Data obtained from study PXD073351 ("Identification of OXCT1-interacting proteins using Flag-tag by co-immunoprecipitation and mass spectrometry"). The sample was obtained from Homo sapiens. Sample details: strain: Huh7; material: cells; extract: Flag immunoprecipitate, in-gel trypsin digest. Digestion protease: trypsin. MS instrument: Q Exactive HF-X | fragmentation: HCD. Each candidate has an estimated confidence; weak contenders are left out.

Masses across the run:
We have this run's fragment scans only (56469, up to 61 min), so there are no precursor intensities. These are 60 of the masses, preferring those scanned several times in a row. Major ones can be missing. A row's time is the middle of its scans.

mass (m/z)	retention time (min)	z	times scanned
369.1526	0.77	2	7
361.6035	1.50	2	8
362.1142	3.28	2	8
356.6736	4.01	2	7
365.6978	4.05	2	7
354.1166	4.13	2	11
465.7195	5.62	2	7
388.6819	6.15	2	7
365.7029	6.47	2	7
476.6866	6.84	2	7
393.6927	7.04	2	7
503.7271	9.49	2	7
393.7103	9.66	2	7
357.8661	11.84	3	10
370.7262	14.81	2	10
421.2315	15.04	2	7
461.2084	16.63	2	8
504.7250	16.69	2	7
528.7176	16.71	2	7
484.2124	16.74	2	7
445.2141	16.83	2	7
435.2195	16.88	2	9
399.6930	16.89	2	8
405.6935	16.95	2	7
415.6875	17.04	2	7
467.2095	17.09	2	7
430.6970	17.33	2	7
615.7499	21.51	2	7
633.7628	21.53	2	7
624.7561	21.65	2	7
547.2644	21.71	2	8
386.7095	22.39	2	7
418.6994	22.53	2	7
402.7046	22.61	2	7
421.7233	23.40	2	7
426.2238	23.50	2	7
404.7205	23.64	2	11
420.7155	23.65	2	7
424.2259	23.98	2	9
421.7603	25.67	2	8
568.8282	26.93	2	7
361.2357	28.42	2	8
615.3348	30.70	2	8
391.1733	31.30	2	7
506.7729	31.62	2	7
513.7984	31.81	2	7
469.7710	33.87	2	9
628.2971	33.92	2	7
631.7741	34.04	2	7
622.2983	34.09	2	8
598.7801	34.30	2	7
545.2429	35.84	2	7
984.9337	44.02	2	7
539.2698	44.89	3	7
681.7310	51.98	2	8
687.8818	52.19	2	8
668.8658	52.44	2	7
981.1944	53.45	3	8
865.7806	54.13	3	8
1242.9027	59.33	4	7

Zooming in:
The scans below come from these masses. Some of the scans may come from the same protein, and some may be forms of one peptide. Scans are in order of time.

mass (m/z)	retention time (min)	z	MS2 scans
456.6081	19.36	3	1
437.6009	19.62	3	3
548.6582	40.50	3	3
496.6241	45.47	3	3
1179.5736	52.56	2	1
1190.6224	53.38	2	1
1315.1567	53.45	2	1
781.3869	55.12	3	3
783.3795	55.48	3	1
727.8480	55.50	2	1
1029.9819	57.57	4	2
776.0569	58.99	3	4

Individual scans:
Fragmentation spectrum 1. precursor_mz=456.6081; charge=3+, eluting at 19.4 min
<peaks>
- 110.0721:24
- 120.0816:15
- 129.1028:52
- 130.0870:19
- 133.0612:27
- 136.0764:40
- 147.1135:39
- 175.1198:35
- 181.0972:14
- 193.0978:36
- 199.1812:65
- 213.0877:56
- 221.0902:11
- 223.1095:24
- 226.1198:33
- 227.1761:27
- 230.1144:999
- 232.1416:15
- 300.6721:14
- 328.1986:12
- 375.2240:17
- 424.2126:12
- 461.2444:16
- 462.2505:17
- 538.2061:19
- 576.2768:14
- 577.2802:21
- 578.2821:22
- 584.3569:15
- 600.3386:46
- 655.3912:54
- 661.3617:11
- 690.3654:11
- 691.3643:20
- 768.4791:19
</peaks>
Assignment: K[+57.0215]RIEAIPQIDK [less likely]; alternatively KRIE[+57.0215]AIPQIDK [less likely]
Localization is not certain.
Labelled peaks (top candidate):
<peaks>
- 110.0721:24 <?>
- 120.0816:15 <?>
- 129.1028:52 <y1-H2O>
- 130.0870:19 <y1-NH3>
- 133.0612:27 <?>
- 136.0764:40 <?>
- 147.1135:39 <y1>
- 175.1198:35 <?>
- 181.0972:14 <?>
- 193.0978:36 <?>
- 199.1812:65 <?>
- 213.0877:56 <?>
- 221.0902:11 <?>
- 223.1095:24 <?>
- 226.1198:33 <?>
- 227.1761:27 <?>
- 230.1144:999 <?>
- 232.1416:15 <?>
- 300.6721:14 <y5 2+>
- 328.1986:12 <b5 2+>
- 375.2240:17 <y3>
- 424.2126:12 <?>
- 461.2444:16 <?>
- 462.2505:17 <?>
- 538.2061:19 <?>
- 576.2768:14 <?>
- 577.2802:21 <?>
- 578.2821:22 <?>
- 584.3569:15 <b4>
- 600.3386:46 <y5>
- 655.3912:54 <b5>
- 661.3617:11 <?>
- 690.3654:11 <?>
- 691.3643:20 <?>
- 768.4791:19 <b6>
</peaks>

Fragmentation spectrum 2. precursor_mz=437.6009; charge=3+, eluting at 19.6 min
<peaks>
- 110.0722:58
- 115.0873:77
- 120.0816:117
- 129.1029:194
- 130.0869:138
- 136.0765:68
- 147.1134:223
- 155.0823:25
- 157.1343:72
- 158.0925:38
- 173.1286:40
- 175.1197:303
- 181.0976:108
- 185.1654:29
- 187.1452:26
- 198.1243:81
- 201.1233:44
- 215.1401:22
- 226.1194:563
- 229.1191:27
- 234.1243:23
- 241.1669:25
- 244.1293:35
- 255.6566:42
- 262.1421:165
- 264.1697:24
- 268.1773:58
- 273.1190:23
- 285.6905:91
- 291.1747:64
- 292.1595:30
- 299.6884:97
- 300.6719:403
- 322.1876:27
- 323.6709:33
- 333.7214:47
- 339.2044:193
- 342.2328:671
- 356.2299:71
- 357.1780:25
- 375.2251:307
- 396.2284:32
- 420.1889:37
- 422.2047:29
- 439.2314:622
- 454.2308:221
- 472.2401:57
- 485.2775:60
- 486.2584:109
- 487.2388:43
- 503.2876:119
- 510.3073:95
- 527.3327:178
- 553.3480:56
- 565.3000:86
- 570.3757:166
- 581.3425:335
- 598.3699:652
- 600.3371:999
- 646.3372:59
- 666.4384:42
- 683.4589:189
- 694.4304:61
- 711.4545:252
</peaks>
Assignment: KRIEAIPQIDK [almost certain]
Labelled peaks:
<peaks>
- 110.0722:58 <?>
- 115.0873:77 <?>
- 120.0816:117 <?>
- 129.1029:194 <y1-H2O>
- 130.0869:138 <y1-NH3>
- 136.0765:68 <?>
- 147.1134:223 <y1>
- 155.0823:25 <?>
- 157.1343:72 <?>
- 158.0925:38 <?>
- 173.1286:40 <?>
- 175.1197:303 <?>
- 181.0976:108 <?>
- 185.1654:29 <?>
- 187.1452:26 <?>
- 198.1243:81 <internal PQ-CO>
- 201.1233:44 <internal ID-CO>
- 215.1401:22 <?>
- 226.1194:563 <internal PQ>
- 229.1191:27 <internal ID>
- 234.1243:23 <?>
- 241.1669:25 <?>
- 244.1293:35 <y2-H2O>
- 255.6566:42 <b4-NH3 2+>
- 262.1421:165 <y2>
- 264.1697:24 <b4 2+>
- 268.1773:58 <b2-NH3>
- 273.1190:23 <?>
- 285.6905:91 <?>
- 291.1747:64 <b5-NH3 2+>
- 292.1595:30 <y5-NH3 2+>
- 299.6884:97 <b5 2+>
- 300.6719:403 <y5 2+>
- 322.1876:27 <?>
- 323.6709:33 <?>
- 333.7214:47 <?>
- 339.2044:193 <internal IPQ>
- 342.2328:671 <?>
- 356.2299:71 <b6 2+>
- 357.1780:25 <internal QID>
- 375.2251:307 <y3>
- 396.2284:32 <?>
- 420.1889:37 <?>
- 422.2047:29 <?>
- 439.2314:622 <?>
- 454.2308:221 <internal PQID>
- 472.2401:57 <?>
- 485.2775:60 <y4-H2O>
- 486.2584:109 <y4-NH3>
- 487.2388:43 <?>
- 503.2876:119 <y4>
- 510.3073:95 <b4-NH3>
- 527.3327:178 <b4>
- 553.3480:56 <?>
- 565.3000:86 <?>
- 570.3757:166 <a5>
- 581.3425:335 <b5-NH3>
- 598.3699:652 <b5>
- 600.3371:999 <y5>
- 646.3372:59 <?>
- 666.4384:42 <?>
- 683.4589:189 <a6>
- 694.4304:61 <b6-NH3>
- 711.4545:252 <b6>
</peaks>

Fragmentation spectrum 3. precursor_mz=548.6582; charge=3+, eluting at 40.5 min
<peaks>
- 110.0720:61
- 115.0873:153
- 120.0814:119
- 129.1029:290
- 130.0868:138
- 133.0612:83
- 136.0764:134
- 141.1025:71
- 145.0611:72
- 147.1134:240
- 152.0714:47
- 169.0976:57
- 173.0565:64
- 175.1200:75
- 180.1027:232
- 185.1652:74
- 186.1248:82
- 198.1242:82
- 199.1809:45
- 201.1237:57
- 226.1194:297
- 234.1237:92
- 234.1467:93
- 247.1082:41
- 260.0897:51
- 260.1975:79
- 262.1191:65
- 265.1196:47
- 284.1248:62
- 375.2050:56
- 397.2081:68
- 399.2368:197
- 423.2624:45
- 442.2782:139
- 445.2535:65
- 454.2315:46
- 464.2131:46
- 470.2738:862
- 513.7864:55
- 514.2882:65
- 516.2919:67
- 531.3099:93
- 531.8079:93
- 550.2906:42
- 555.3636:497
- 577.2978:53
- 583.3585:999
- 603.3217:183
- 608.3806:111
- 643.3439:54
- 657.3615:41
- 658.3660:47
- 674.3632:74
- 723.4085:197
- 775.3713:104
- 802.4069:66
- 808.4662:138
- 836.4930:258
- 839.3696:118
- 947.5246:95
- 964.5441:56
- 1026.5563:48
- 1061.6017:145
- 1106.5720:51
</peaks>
Assignment: RIEAIPQIDK[+57.0215]YLK [highly likely]
Labelled peaks:
<peaks>
- 110.0720:61 <?>
- 115.0873:153 <?>
- 120.0814:119 <?>
- 129.1029:290 <y1-H2O>
- 130.0868:138 <y1-NH3>
- 133.0612:83 <?>
- 136.0764:134 <imm(Y)>
- 141.1025:71 <?>
- 145.0611:72 <?>
- 147.1134:240 <y1>
- 152.0714:47 <?>
- 169.0976:57 <?>
- 173.0565:64 <?>
- 175.1200:75 <?>
- 180.1027:232 <?>
- 185.1652:74 <?>
- 186.1248:82 <?>
- 198.1242:82 <internal PQ-CO>
- 199.1809:45 <?>
- 201.1237:57 <?>
- 226.1194:297 <internal PQ>
- 234.1237:92 <?>
- 234.1467:93 <?>
- 247.1082:41 <?>
- 260.0897:51 <?>
- 260.1975:79 <y2>
- 262.1191:65 <?>
- 265.1196:47 <?>
- 284.1248:62 <?>
- 375.2050:56 <?>
- 397.2081:68 <?>
- 399.2368:197 <b3>
- 423.2624:45 <y3>
- 442.2782:139 <a4>
- 445.2535:65 <?>
- 454.2315:46 <internal PQID>
- 464.2131:46 <internal DK[+57.0215]Y>
- 470.2738:862 <b4>
- 513.7864:55 <?>
- 514.2882:65 <?>
- 516.2919:67 <?>
- 531.3099:93 <y8 2+>
- 531.8079:93 <y8 2+ 13C>
- 550.2906:42 <?>
- 555.3636:497 <a5>
- 577.2978:53 <internal IDK[+57.0215]Y>
- 583.3585:999 <b5>
- 603.3217:183 <?>
- 608.3806:111 <y4>
- 643.3439:54 <?>
- 657.3615:41 <?>
- 658.3660:47 <?>
- 674.3632:74 <?>
- 723.4085:197 <y5>
- 775.3713:104 <?>
- 802.4069:66 <?>
- 808.4662:138 <b7>
- 836.4930:258 <y6>
- 839.3696:118 <?>
- 947.5246:95 <y7-NH3>
- 964.5441:56 <y7>
- 1026.5563:48 <?>
- 1061.6017:145 <y8>
- 1106.5720:51 <?>
</peaks>

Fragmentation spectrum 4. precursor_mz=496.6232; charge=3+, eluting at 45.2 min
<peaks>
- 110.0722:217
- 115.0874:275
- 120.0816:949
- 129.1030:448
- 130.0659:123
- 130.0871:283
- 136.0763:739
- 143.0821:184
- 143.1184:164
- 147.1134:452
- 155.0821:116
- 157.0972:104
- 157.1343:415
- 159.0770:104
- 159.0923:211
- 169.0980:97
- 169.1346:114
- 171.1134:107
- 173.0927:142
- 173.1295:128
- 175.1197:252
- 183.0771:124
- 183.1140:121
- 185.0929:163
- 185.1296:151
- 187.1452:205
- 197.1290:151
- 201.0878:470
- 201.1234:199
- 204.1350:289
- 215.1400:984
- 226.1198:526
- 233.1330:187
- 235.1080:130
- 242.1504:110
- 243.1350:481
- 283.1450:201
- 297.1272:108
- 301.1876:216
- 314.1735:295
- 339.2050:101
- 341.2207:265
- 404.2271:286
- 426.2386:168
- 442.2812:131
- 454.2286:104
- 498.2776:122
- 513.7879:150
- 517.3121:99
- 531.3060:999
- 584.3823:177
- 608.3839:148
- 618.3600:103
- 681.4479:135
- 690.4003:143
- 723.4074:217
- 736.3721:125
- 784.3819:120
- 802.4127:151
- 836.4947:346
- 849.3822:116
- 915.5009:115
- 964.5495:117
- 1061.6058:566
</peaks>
Against scan 3, this peptide measures about 156.11 Da lighter. The peaks in common include that scan's y1, y4, y5, y6, y7, y8 and y8 2+. Shifted by that mass: that scan's b3 to 243.14 (b2 here), b4 to 314.17 (b3 here).
Assignment: IEAIPQIDK[+57.0215]YLK [more likely than not]
Labelled peaks:
<peaks>
- 110.0722:217 <?>
- 115.0874:275 <?>
- 120.0816:949 <?>
- 129.1030:448 <y1-H2O>
- 130.0659:123 <?>
- 130.0871:283 <y1-NH3>
- 136.0763:739 <imm(Y)>
- 143.0821:184 <?>
- 143.1184:164 <?>
- 147.1134:452 <y1>
- 155.0821:116 <?>
- 157.0972:104 <?>
- 157.1343:415 <?>
- 159.0770:104 <?>
- 159.0923:211 <?>
- 169.0980:97 <?>
- 169.1346:114 <?>
- 171.1134:107 <?>
- 173.0927:142 <?>
- 173.1295:128 <?>
- 175.1197:252 <?>
- 183.0771:124 <?>
- 183.1140:121 <?>
- 185.0929:163 <?>
- 185.1296:151 <?>
- 187.1452:205 <?>
- 197.1290:151 <?>
- 201.0878:470 <?>
- 201.1234:199 <?>
- 204.1350:289 <?>
- 215.1400:984 <a2>
- 226.1198:526 <?>
- 233.1330:187 <?>
- 235.1080:130 <?>
- 242.1504:110 <?>
- 243.1350:481 <b2>
- 283.1450:201 <?>
- 297.1272:108 <?>
- 301.1876:216 <?>
- 314.1735:295 <b3>
- 339.2050:101 <internal IPQ>
- 341.2207:265 <?>
- 404.2271:286 <?>
- 426.2386:168 <?>
- 442.2812:131 <?>
- 454.2286:104 <internal PQID>
- 498.2776:122 <?>
- 513.7879:150 <?>
- 517.3121:99 <?>
- 531.3060:999 <y8 2+>
- 584.3823:177 <?>
- 608.3839:148 <y4>
- 618.3600:103 <?>
- 681.4479:135 <?>
- 690.4003:143 <?>
- 723.4074:217 <y5>
- 736.3721:125 <?>
- 784.3819:120 <?>
- 802.4127:151 <internal PQIDK[+57.0215]Y>
- 836.4947:346 <y6>
- 849.3822:116 <?>
- 915.5009:115 <?>
- 964.5495:117 <y7>
- 1061.6058:566 <y8>
</peaks>

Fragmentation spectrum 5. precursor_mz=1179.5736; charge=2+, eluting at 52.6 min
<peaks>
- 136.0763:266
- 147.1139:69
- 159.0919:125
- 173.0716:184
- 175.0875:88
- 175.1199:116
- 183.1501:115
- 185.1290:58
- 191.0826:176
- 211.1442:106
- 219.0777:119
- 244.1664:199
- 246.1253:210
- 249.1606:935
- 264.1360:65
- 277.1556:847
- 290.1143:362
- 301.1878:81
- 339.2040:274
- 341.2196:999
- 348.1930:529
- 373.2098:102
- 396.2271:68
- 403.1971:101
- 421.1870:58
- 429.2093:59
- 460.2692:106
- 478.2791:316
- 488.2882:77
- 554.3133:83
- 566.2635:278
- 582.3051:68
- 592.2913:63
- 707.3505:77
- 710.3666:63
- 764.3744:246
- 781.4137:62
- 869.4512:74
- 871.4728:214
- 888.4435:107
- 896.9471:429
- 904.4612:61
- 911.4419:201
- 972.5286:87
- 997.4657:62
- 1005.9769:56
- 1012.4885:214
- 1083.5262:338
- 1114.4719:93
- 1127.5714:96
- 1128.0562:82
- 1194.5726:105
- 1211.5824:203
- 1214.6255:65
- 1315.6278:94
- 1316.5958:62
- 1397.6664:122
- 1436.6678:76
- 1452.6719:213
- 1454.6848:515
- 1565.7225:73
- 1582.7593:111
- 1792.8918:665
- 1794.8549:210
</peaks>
Assignment: YIAW[+31.9898]PLQGWQATFGGGDHPPK [highly likely]
Labelled peaks:
<peaks>
- 136.0763:266 <imm(Y)>
- 147.1139:69 <y1>
- 159.0919:125 <imm(W)>
- 173.0716:184 <?>
- 175.0875:88 <?>
- 175.1199:116 <?>
- 183.1501:115 <internal PL-CO>
- 185.1290:58 <internal IA>
- 191.0826:176 <?>
- 211.1442:106 <internal PL>
- 219.0777:119 <?>
- 244.1664:199 <y2>
- 246.1253:210 <?>
- 249.1606:935 <a2>
- 264.1360:65 <?>
- 277.1556:847 <b2>
- 290.1143:362 <internal AW[+31.9898]>
- 301.1878:81 <?>
- 339.2040:274 <internal PLQ>
- 341.2196:999 <y3>
- 348.1930:529 <b3>
- 373.2098:102 <?>
- 396.2271:68 <internal PLQG>
- 403.1971:101 <internal IAW[+31.9898]>
- 421.1870:58 <?>
- 429.2093:59 <?>
- 460.2692:106 <y4-H2O>
- 478.2791:316 <y4>
- 488.2882:77 <?>
- 554.3133:83 <?>
- 566.2635:278 <b4>
- 582.3051:68 <internal PLQGW>
- 592.2913:63 <?>
- 707.3505:77 <y7>
- 710.3666:63 <internal PLQGWQ>
- 764.3744:246 <y8>
- 781.4137:62 <?>
- 869.4512:74 <?>
- 871.4728:214 <?>
- 888.4435:107 <?>
- 896.9471:429 <y17 2+>
- 904.4612:61 <b7>
- 911.4419:201 <y9>
- 972.5286:87 <?>
- 997.4657:62 <y18-NH3 2+>
- 1005.9769:56 <y18 2+>
- 1012.4885:214 <y10>
- 1083.5262:338 <y11>
- 1114.4719:93 <?>
- 1127.5714:96 <?>
- 1128.0562:82 <?>
- 1194.5726:105 <?>
- 1211.5824:203 <y12>
- 1214.6255:65 <?>
- 1315.6278:94 <?>
- 1316.5958:62 <?>
- 1397.6664:122 <y13>
- 1436.6678:76 <y14-H2O>
- 1452.6719:213 <?>
- 1454.6848:515 <y14>
- 1565.7225:73 <y15-NH3>
- 1582.7593:111 <y15>
- 1792.8918:665 <y17>
- 1794.8549:210 <?>
</peaks>

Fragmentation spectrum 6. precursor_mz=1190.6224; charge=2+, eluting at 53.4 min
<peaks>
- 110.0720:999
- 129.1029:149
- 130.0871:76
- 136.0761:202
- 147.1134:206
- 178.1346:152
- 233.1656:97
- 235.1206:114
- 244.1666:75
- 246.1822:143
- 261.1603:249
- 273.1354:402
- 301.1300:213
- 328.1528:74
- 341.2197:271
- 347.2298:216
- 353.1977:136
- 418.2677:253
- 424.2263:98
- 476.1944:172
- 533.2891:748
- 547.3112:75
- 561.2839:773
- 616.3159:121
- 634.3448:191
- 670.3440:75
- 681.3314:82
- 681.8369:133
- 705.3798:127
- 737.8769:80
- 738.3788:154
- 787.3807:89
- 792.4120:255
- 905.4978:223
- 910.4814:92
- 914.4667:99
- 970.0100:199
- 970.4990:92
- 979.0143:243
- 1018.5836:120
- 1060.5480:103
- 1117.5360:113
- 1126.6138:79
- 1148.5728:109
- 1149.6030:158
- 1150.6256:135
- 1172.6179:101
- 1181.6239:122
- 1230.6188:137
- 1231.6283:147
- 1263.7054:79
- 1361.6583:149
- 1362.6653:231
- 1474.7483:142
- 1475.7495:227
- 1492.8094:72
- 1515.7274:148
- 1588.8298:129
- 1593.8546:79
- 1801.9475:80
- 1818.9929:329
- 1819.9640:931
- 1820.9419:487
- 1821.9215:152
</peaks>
Assignment: no reliable match

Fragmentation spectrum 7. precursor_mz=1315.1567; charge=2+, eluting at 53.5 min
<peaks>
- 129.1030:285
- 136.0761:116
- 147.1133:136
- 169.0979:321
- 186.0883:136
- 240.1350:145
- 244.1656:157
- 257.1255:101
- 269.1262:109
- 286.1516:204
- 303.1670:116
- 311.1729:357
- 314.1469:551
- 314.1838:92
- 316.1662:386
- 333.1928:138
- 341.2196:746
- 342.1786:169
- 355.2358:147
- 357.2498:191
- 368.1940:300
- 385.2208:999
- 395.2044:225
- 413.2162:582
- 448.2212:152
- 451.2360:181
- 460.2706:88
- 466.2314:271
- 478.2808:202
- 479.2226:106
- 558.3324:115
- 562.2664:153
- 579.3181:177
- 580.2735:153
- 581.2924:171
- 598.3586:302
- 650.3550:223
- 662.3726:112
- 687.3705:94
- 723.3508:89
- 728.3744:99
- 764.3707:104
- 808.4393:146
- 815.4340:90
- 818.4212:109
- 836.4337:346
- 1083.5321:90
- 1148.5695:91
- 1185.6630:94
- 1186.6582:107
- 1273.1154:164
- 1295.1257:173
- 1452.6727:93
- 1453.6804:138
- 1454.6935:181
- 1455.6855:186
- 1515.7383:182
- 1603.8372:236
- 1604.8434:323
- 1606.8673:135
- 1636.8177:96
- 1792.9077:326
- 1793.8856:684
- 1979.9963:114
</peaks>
Assignment: SSKYIAWPLQ[+0.9840]GWQATFGGGDHPPK [about even]; alternatively SSKYIAWPLQGWQ[+0.9840]ATFGGGDHPPK [less likely]; alternatively SSKYIAWPLQGWQATFGGGDHPPK via the M+1 peak [less likely]
Labelled peaks (top candidate):
<peaks>
- 129.1030:285 <y1-H2O>
- 136.0761:116 <imm(Y)>
- 147.1133:136 <y1>
- 169.0979:321 <?>
- 186.0883:136 <?>
- 240.1350:145 <?>
- 244.1656:157 <y2>
- 257.1255:101 <?>
- 269.1262:109 <?>
- 286.1516:204 <?>
- 303.1670:116 <b3>
- 311.1729:357 <?>
- 314.1469:551 <?>
- 314.1838:92 <?>
- 316.1662:386 <?>
- 333.1928:138 <?>
- 341.2196:746 <y3>
- 342.1786:169 <?>
- 355.2358:147 <?>
- 357.2498:191 <?>
- 368.1940:300 <?>
- 385.2208:999 <?>
- 395.2044:225 <?>
- 413.2162:582 <?>
- 448.2212:152 <b4-H2O>
- 451.2360:181 <?>
- 460.2706:88 <y4-H2O>
- 466.2314:271 <b4>
- 478.2808:202 <y4>
- 479.2226:106 <?>
- 558.3324:115 <?>
- 562.2664:153 <?>
- 579.3181:177 <b5>
- 580.2735:153 <?>
- 581.2924:171 <?>
- 598.3586:302 <?>
- 650.3550:223 <b6>
- 662.3726:112 <?>
- 687.3705:94 <?>
- 723.3508:89 <?>
- 728.3744:99 <?>
- 764.3707:104 <y8>
- 808.4393:146 <a7>
- 815.4340:90 <?>
- 818.4212:109 <b7-H2O>
- 836.4337:346 <b7>
- 1083.5321:90 <y11>
- 1148.5695:91 <?>
- 1185.6630:94 <?>
- 1186.6582:107 <?>
- 1273.1154:164 <?>
- 1295.1257:173 <?>
- 1452.6727:93 <?>
- 1453.6804:138 <?>
- 1454.6935:181 <y14>
- 1455.6855:186 <y14 13C>
- 1515.7383:182 <?>
- 1603.8372:236 <?>
- 1604.8434:323 <?>
- 1606.8673:135 <?>
- 1636.8177:96 <?>
- 1792.9077:326 <?>
- 1793.8856:684 <y17>
- 1979.9963:114 <b18>
</peaks>

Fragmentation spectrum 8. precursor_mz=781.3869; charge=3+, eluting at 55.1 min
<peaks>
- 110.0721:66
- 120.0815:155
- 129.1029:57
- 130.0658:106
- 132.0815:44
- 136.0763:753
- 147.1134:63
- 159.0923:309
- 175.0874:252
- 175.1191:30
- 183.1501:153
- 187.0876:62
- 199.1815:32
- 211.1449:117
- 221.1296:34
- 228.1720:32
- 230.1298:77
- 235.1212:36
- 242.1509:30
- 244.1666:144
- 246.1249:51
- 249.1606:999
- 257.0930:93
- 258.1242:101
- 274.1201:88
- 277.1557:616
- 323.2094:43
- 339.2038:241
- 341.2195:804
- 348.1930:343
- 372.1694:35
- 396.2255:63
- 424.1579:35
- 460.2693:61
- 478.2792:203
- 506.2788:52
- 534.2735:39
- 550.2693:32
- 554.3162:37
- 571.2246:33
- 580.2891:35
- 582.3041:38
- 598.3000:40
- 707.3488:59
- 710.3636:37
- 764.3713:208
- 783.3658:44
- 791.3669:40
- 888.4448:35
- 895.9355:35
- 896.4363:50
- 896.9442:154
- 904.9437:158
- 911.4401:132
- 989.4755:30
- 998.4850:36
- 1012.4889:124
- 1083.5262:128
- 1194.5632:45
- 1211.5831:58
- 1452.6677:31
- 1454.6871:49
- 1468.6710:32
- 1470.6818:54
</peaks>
Compared with scan 5, this peptide measures about 15.99 Da lighter. Recurring here: scan 5's y3, y4, y7, y8, y9, y10, y11 and y12.
Assignment: YIAWPLQGW[+15.9949]QATFGGGDHPPK [about even]; alternatively YIAW[+15.9949]PLQGWQATFGGGDHPPK [less likely]; alternatively YIAWP[+15.9949]LQGWQATFGGGDHPPK [less likely]
Localization is not certain.
Labelled peaks (top candidate):
<peaks>
- 110.0721:66 <imm(H)>
- 120.0815:155 <imm(F)>
- 129.1029:57 <y1-H2O>
- 130.0658:106 <?>
- 132.0815:44 <?>
- 136.0763:753 <imm(Y)>
- 147.1134:63 <y1>
- 159.0923:309 <imm(W)>
- 175.0874:252 <?>
- 175.1191:30 <?>
- 183.1501:153 <internal PL-CO>
- 187.0876:62 <?>
- 199.1815:32 <?>
- 211.1449:117 <internal PL>
- 221.1296:34 <?>
- 228.1720:32 <?>
- 230.1298:77 <internal AW-CO>
- 235.1212:36 <internal HP>
- 242.1509:30 <internal LQ>
- 244.1666:144 <y2>
- 246.1249:51 <?>
- 249.1606:999 <a2>
- 257.0930:93 <?>
- 258.1242:101 <internal AW>
- 274.1201:88 <?>
- 277.1557:616 <b2>
- 323.2094:43 <y3-H2O>
- 339.2038:241 <internal PLQ>
- 341.2195:804 <y3>
- 348.1930:343 <b3>
- 372.1694:35 <?>
- 396.2255:63 <internal PLQG>
- 424.1579:35 <?>
- 460.2693:61 <y4-H2O>
- 478.2792:203 <y4>
- 506.2788:52 <a4>
- 534.2735:39 <b4>
- 550.2693:32 <?>
- 554.3162:37 <?>
- 571.2246:33 <?>
- 580.2891:35 <?>
- 582.3041:38 <?>
- 598.3000:40 <internal PLQGW[+15.9949]>
- 707.3488:59 <y7>
- 710.3636:37 <?>
- 764.3713:208 <y8>
- 783.3658:44 <?>
- 791.3669:40 <y15-NH3 2+>
- 888.4448:35 <?>
- 895.9355:35 <y17-H2O 2+>
- 896.4363:50 <y17-NH3 2+>
- 896.9442:154 <?>
- 904.9437:158 <y17 2+>
- 911.4401:132 <y9>
- 989.4755:30 <y18-NH3 2+>
- 998.4850:36 <?>
- 1012.4889:124 <y10>
- 1083.5262:128 <y11>
- 1194.5632:45 <y12-NH3>
- 1211.5831:58 <y12>
- 1452.6677:31 <y14-H2O>
- 1454.6871:49 <?>
- 1468.6710:32 <?>
- 1470.6818:54 <y14>
</peaks>

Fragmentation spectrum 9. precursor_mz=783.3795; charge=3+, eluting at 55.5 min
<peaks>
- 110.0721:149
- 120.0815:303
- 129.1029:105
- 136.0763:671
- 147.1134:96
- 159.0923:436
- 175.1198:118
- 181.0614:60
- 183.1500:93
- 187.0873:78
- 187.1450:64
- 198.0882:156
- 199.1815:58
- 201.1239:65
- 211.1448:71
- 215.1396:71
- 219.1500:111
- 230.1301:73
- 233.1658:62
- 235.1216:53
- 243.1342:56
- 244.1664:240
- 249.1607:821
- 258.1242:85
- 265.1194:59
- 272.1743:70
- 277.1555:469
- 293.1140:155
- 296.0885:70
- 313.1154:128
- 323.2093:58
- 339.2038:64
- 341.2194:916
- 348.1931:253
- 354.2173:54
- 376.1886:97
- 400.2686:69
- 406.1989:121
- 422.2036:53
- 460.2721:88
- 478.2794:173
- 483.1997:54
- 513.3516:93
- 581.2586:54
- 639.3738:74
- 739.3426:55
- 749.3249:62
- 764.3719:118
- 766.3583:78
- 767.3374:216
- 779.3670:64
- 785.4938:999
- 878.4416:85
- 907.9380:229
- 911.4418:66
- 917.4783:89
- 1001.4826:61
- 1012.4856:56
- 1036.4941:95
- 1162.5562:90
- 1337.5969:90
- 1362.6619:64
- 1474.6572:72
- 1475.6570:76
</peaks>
Assignment: no peptide assigned

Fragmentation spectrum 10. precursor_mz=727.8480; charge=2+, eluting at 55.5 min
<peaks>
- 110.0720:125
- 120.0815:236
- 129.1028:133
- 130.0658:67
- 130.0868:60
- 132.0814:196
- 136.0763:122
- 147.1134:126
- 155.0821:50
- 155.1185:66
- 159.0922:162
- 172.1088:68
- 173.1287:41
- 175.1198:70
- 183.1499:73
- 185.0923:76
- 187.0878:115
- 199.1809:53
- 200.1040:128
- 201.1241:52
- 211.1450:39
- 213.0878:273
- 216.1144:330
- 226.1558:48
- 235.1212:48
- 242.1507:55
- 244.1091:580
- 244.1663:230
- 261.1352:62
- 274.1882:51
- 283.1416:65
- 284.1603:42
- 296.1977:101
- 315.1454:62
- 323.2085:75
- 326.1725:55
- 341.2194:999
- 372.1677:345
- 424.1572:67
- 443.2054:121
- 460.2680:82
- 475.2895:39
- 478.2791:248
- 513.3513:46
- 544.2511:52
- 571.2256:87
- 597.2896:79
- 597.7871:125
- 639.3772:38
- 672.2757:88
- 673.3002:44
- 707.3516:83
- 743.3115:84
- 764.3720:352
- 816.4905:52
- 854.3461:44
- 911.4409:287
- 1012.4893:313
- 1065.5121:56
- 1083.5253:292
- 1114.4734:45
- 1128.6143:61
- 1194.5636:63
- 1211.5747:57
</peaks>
Relative to scan 5, this peptide measures about 903.45 Da lighter. Recurring here: scan 5's y3, y4, y7, y8, y9, y10, y11 and y12.
Assignment: GWQATFGGGDHPPK [almost certain]
Labelled peaks:
<peaks>
- 110.0720:125 <imm(H)>
- 120.0815:236 <imm(F)>
- 129.1028:133 <y1-H2O>
- 130.0658:67 <?>
- 130.0868:60 <y1-NH3>
- 132.0814:196 <?>
- 136.0763:122 <?>
- 147.1134:126 <y1>
- 155.0821:50 <?>
- 155.1185:66 <?>
- 159.0922:162 <imm(W)>
- 172.1088:68 <internal QA-CO>
- 173.1287:41 <?>
- 175.1198:70 <?>
- 183.1499:73 <?>
- 185.0923:76 <?>
- 187.0878:115 <?>
- 199.1809:53 <?>
- 200.1040:128 <internal QA>
- 201.1241:52 <?>
- 211.1450:39 <?>
- 213.0878:273 <?>
- 216.1144:330 <a2>
- 226.1558:48 <y2-H2O>
- 235.1212:48 <internal HP>
- 242.1507:55 <?>
- 244.1091:580 <b2>
- 244.1663:230 <y2>
- 261.1352:62 <?>
- 274.1882:51 <?>
- 283.1416:65 <?>
- 284.1603:42 <?>
- 296.1977:101 <?>
- 315.1454:62 <internal WQ>
- 323.2085:75 <y3-H2O>
- 326.1725:55 <?>
- 341.2194:999 <y3>
- 372.1677:345 <b3>
- 424.1572:67 <?>
- 443.2054:121 <b4>
- 460.2680:82 <y4-H2O>
- 475.2895:39 <?>
- 478.2791:248 <y4>
- 513.3513:46 <?>
- 544.2511:52 <b5>
- 571.2256:87 <?>
- 597.2896:79 <y12-H2O 2+>
- 597.7871:125 <y12-NH3 2+>
- 639.3772:38 <?>
- 672.2757:88 <?>
- 673.3002:44 <?>
- 707.3516:83 <y7>
- 743.3115:84 <?>
- 764.3720:352 <y8>
- 816.4905:52 <?>
- 854.3461:44 <?>
- 911.4409:287 <y9>
- 1012.4893:313 <y10>
- 1065.5121:56 <y11-H2O>
- 1083.5253:292 <y11>
- 1114.4734:45 <b11>
- 1128.6143:61 <?>
- 1194.5636:63 <y12-NH3>
- 1211.5747:57 <y12>
</peaks>

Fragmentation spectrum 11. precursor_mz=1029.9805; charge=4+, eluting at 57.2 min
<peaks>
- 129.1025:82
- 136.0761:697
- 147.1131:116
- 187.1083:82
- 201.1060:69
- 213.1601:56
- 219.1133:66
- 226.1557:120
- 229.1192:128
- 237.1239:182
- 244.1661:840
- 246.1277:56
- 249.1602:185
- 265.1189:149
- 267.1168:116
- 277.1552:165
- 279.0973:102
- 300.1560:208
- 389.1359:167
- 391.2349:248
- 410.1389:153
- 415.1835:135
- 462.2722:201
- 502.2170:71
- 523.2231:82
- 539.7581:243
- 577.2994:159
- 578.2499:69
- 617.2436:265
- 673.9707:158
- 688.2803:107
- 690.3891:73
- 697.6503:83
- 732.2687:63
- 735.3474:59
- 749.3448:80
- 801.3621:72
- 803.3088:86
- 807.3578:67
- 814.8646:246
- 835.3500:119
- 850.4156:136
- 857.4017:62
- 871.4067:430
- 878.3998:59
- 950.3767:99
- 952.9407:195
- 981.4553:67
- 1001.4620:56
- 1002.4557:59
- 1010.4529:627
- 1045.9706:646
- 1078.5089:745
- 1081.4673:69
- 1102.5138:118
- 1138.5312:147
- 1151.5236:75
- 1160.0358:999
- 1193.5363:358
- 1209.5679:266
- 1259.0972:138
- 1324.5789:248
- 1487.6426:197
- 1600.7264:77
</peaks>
Assignment: TYLNGDHVTHPDFMLYDALDVVLYMDPMC[+57.0215]LDAFPK [almost certain]
Labelled peaks:
<peaks>
- 129.1025:82 <y1-H2O>
- 136.0761:697 <imm(Y)>
- 147.1131:116 <y1>
- 187.1083:82 <?>
- 201.1060:69 <?>
- 213.1601:56 <internal VL>
- 219.1133:66 <internal AF>
- 226.1557:120 <y2-H2O>
- 229.1192:128 <internal LD>
- 237.1239:182 <a2>
- 244.1661:840 <y2>
- 246.1277:56 <?>
- 249.1602:185 <internal YL-CO>
- 265.1189:149 <b2>
- 267.1168:116 <?>
- 277.1552:165 <internal YL>
- 279.0973:102 <internal YD>
- 300.1560:208 <internal DAL>
- 389.1359:167 <?>
- 391.2349:248 <y3>
- 410.1389:153 <internal YMD>
- 415.1835:135 <internal DALD>
- 462.2722:201 <y4>
- 502.2170:71 <internal PMC[+57.0215]L>
- 523.2231:82 <internal MLYD>
- 539.7581:243 <y9 2+>
- 577.2994:159 <y5>
- 578.2499:69 <?>
- 617.2436:265 <internal PMC[+57.0215]LD>
- 673.9707:158 <b17 3+>
- 688.2803:107 <internal PMC[+57.0215]LDA>
- 690.3891:73 <y6>
- 697.6503:83 <b18 3+>
- 732.2687:63 <?>
- 735.3474:59 <b19 3+>
- 749.3448:80 <b13 2+>
- 801.3621:72 <b7>
- 803.3088:86 <?>
- 807.3578:67 <?>
- 814.8646:246 <b14 2+>
- 835.3500:119 <?>
- 850.4156:136 <y7>
- 857.4017:62 <?>
- 871.4067:430 <b15 2+>
- 878.3998:59 <?>
- 950.3767:99 <?>
- 952.9407:195 <b16 2+>
- 981.4553:67 <y8>
- 1001.4620:56 <?>
- 1002.4557:59 <?>
- 1010.4529:627 <b17 2+>
- 1045.9706:646 <b18 2+>
- 1078.5089:745 <y9>
- 1081.4673:69 <?>
- 1102.5138:118 <b19 2+>
- 1138.5312:147 <b10>
- 1151.5236:75 <b20-NH3 2+>
- 1160.0358:999 <b20 2+>
- 1193.5363:358 <y10>
- 1209.5679:266 <b21 2+>
- 1259.0972:138 <b22 2+>
- 1324.5789:248 <y11>
- 1487.6426:197 <y12>
- 1600.7264:77 <y13>
</peaks>

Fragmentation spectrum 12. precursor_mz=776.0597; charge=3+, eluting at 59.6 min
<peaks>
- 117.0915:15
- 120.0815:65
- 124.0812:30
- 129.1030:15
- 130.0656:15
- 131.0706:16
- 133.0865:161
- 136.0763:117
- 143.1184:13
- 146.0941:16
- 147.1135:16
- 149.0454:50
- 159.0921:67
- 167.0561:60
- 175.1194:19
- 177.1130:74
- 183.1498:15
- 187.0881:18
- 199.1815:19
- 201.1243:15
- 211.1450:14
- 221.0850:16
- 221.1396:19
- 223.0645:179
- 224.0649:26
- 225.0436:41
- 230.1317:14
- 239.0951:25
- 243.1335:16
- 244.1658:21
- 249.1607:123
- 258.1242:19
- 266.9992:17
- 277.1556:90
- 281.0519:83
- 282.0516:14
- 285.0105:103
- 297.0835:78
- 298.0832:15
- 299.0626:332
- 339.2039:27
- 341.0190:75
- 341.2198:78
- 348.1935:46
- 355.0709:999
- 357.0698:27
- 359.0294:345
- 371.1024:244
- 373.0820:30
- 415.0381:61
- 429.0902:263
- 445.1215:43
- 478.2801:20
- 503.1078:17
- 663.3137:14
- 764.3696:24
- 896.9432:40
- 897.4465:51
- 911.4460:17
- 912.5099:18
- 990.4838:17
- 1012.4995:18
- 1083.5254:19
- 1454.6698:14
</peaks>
Relative to scan 5, this peptide measures about 31.98 Da lighter. The peaks in common include that scan's y3, y4, y8, y9, y10, y11, y14 and y17 2+.
Assignment: YIAWPLQGWQATFGGGDHPPK [almost certain]
Labelled peaks:
<peaks>
- 117.0915:15 <?>
- 120.0815:65 <imm(F)>
- 124.0812:30 <?>
- 129.1030:15 <y1-H2O>
- 130.0656:15 <?>
- 131.0706:16 <?>
- 133.0865:161 <?>
- 136.0763:117 <imm(Y)>
- 143.1184:13 <?>
- 146.0941:16 <?>
- 147.1135:16 <y1>
- 149.0454:50 <?>
- 159.0921:67 <imm(W)>
- 167.0561:60 <?>
- 175.1194:19 <?>
- 177.1130:74 <?>
- 183.1498:15 <?>
- 187.0881:18 <?>
- 199.1815:19 <?>
- 201.1243:15 <?>
- 211.1450:14 <?>
- 221.0850:16 <?>
- 221.1396:19 <?>
- 223.0645:179 <?>
- 224.0649:26 <?>
- 225.0436:41 <?>
- 230.1317:14 <?>
- 239.0951:25 <?>
- 243.1335:16 <?>
- 244.1658:21 <y2>
- 249.1607:123 <a2>
- 258.1242:19 <?>
- 266.9992:17 <?>
- 277.1556:90 <b2>
- 281.0519:83 <?>
- 282.0516:14 <?>
- 285.0105:103 <?>
- 297.0835:78 <?>
- 298.0832:15 <?>
- 299.0626:332 <?>
- 339.2039:27 <?>
- 341.0190:75 <?>
- 341.2198:78 <y3>
- 348.1935:46 <b3>
- 355.0709:999 <?>
- 357.0698:27 <?>
- 359.0294:345 <?>
- 371.1024:244 <?>
- 373.0820:30 <?>
- 415.0381:61 <?>
- 429.0902:263 <?>
- 445.1215:43 <?>
- 478.2801:20 <y4>
- 503.1078:17 <?>
- 663.3137:14 <?>
- 764.3696:24 <y8>
- 896.9432:40 <y17 2+>
- 897.4465:51 <y17 2+ 13C>
- 911.4460:17 <y9>
- 912.5099:18 <?>
- 990.4838:17 <?>
- 1012.4995:18 <y10>
- 1083.5254:19 <y11>
- 1454.6698:14 <y14>
</peaks>

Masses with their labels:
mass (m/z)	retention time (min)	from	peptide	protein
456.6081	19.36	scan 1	K[+57.0215]RIEAIPQIDK (only a guess)	Glutathione S-transferase class-mu 26 kDa isozyme (P08515), if the peptide is right
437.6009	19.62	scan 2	KRIEAIPQIDK	Glutathione S-transferase class-mu 26 kDa isozyme (P08515)
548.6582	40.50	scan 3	RIEAIPQIDK[+57.0215]YLK	Glutathione S-transferase class-mu 26 kDa isozyme (P08515)
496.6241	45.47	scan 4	IEAIPQIDK[+57.0215]YLK (uncertain)	Glutathione S-transferase class-mu 26 kDa isozyme (P08515), if the peptide is right
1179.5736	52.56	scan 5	YIAW[+31.9898]PLQGWQATFGGGDHPPK	Glutathione S-transferase class-mu 26 kDa isozyme (P08515)
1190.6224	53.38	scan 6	unassigned	-
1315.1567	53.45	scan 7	SSKYIAWPLQ[+0.9840]GWQATFGGGDHPPK (modification uncertain)	Glutathione S-transferase class-mu 26 kDa isozyme (P08515)
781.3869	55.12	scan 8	YIAWPLQGW[+15.9949]QATFGGGDHPPK (uncertain)	Glutathione S-transferase class-mu 26 kDa isozyme (P08515), if the peptide is right
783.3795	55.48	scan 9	unassigned	-
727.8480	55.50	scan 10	GWQATFGGGDHPPK	Glutathione S-transferase class-mu 26 kDa isozyme (P08515)
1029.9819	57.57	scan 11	TYLNGDHVTHPDFMLYDALDVVLYMDPMC[+57.0215]LDAFPK	Glutathione S-transferase class-mu 26 kDa isozyme (P08515)
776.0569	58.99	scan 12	YIAWPLQGWQATFGGGDHPPK	Glutathione S-transferase class-mu 26 kDa isozyme (P08515)

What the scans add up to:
- Scans 2, 3, 5, 7, 10, 11 and 12: 6 peptides of Glutathione S-transferase class-mu 26 kDa isozyme (P08515, Schistosoma japonicum). These scans cover residues 141-175 and 181-218 of its 218 residues. Scans 1, 4 and 8 may belong here too.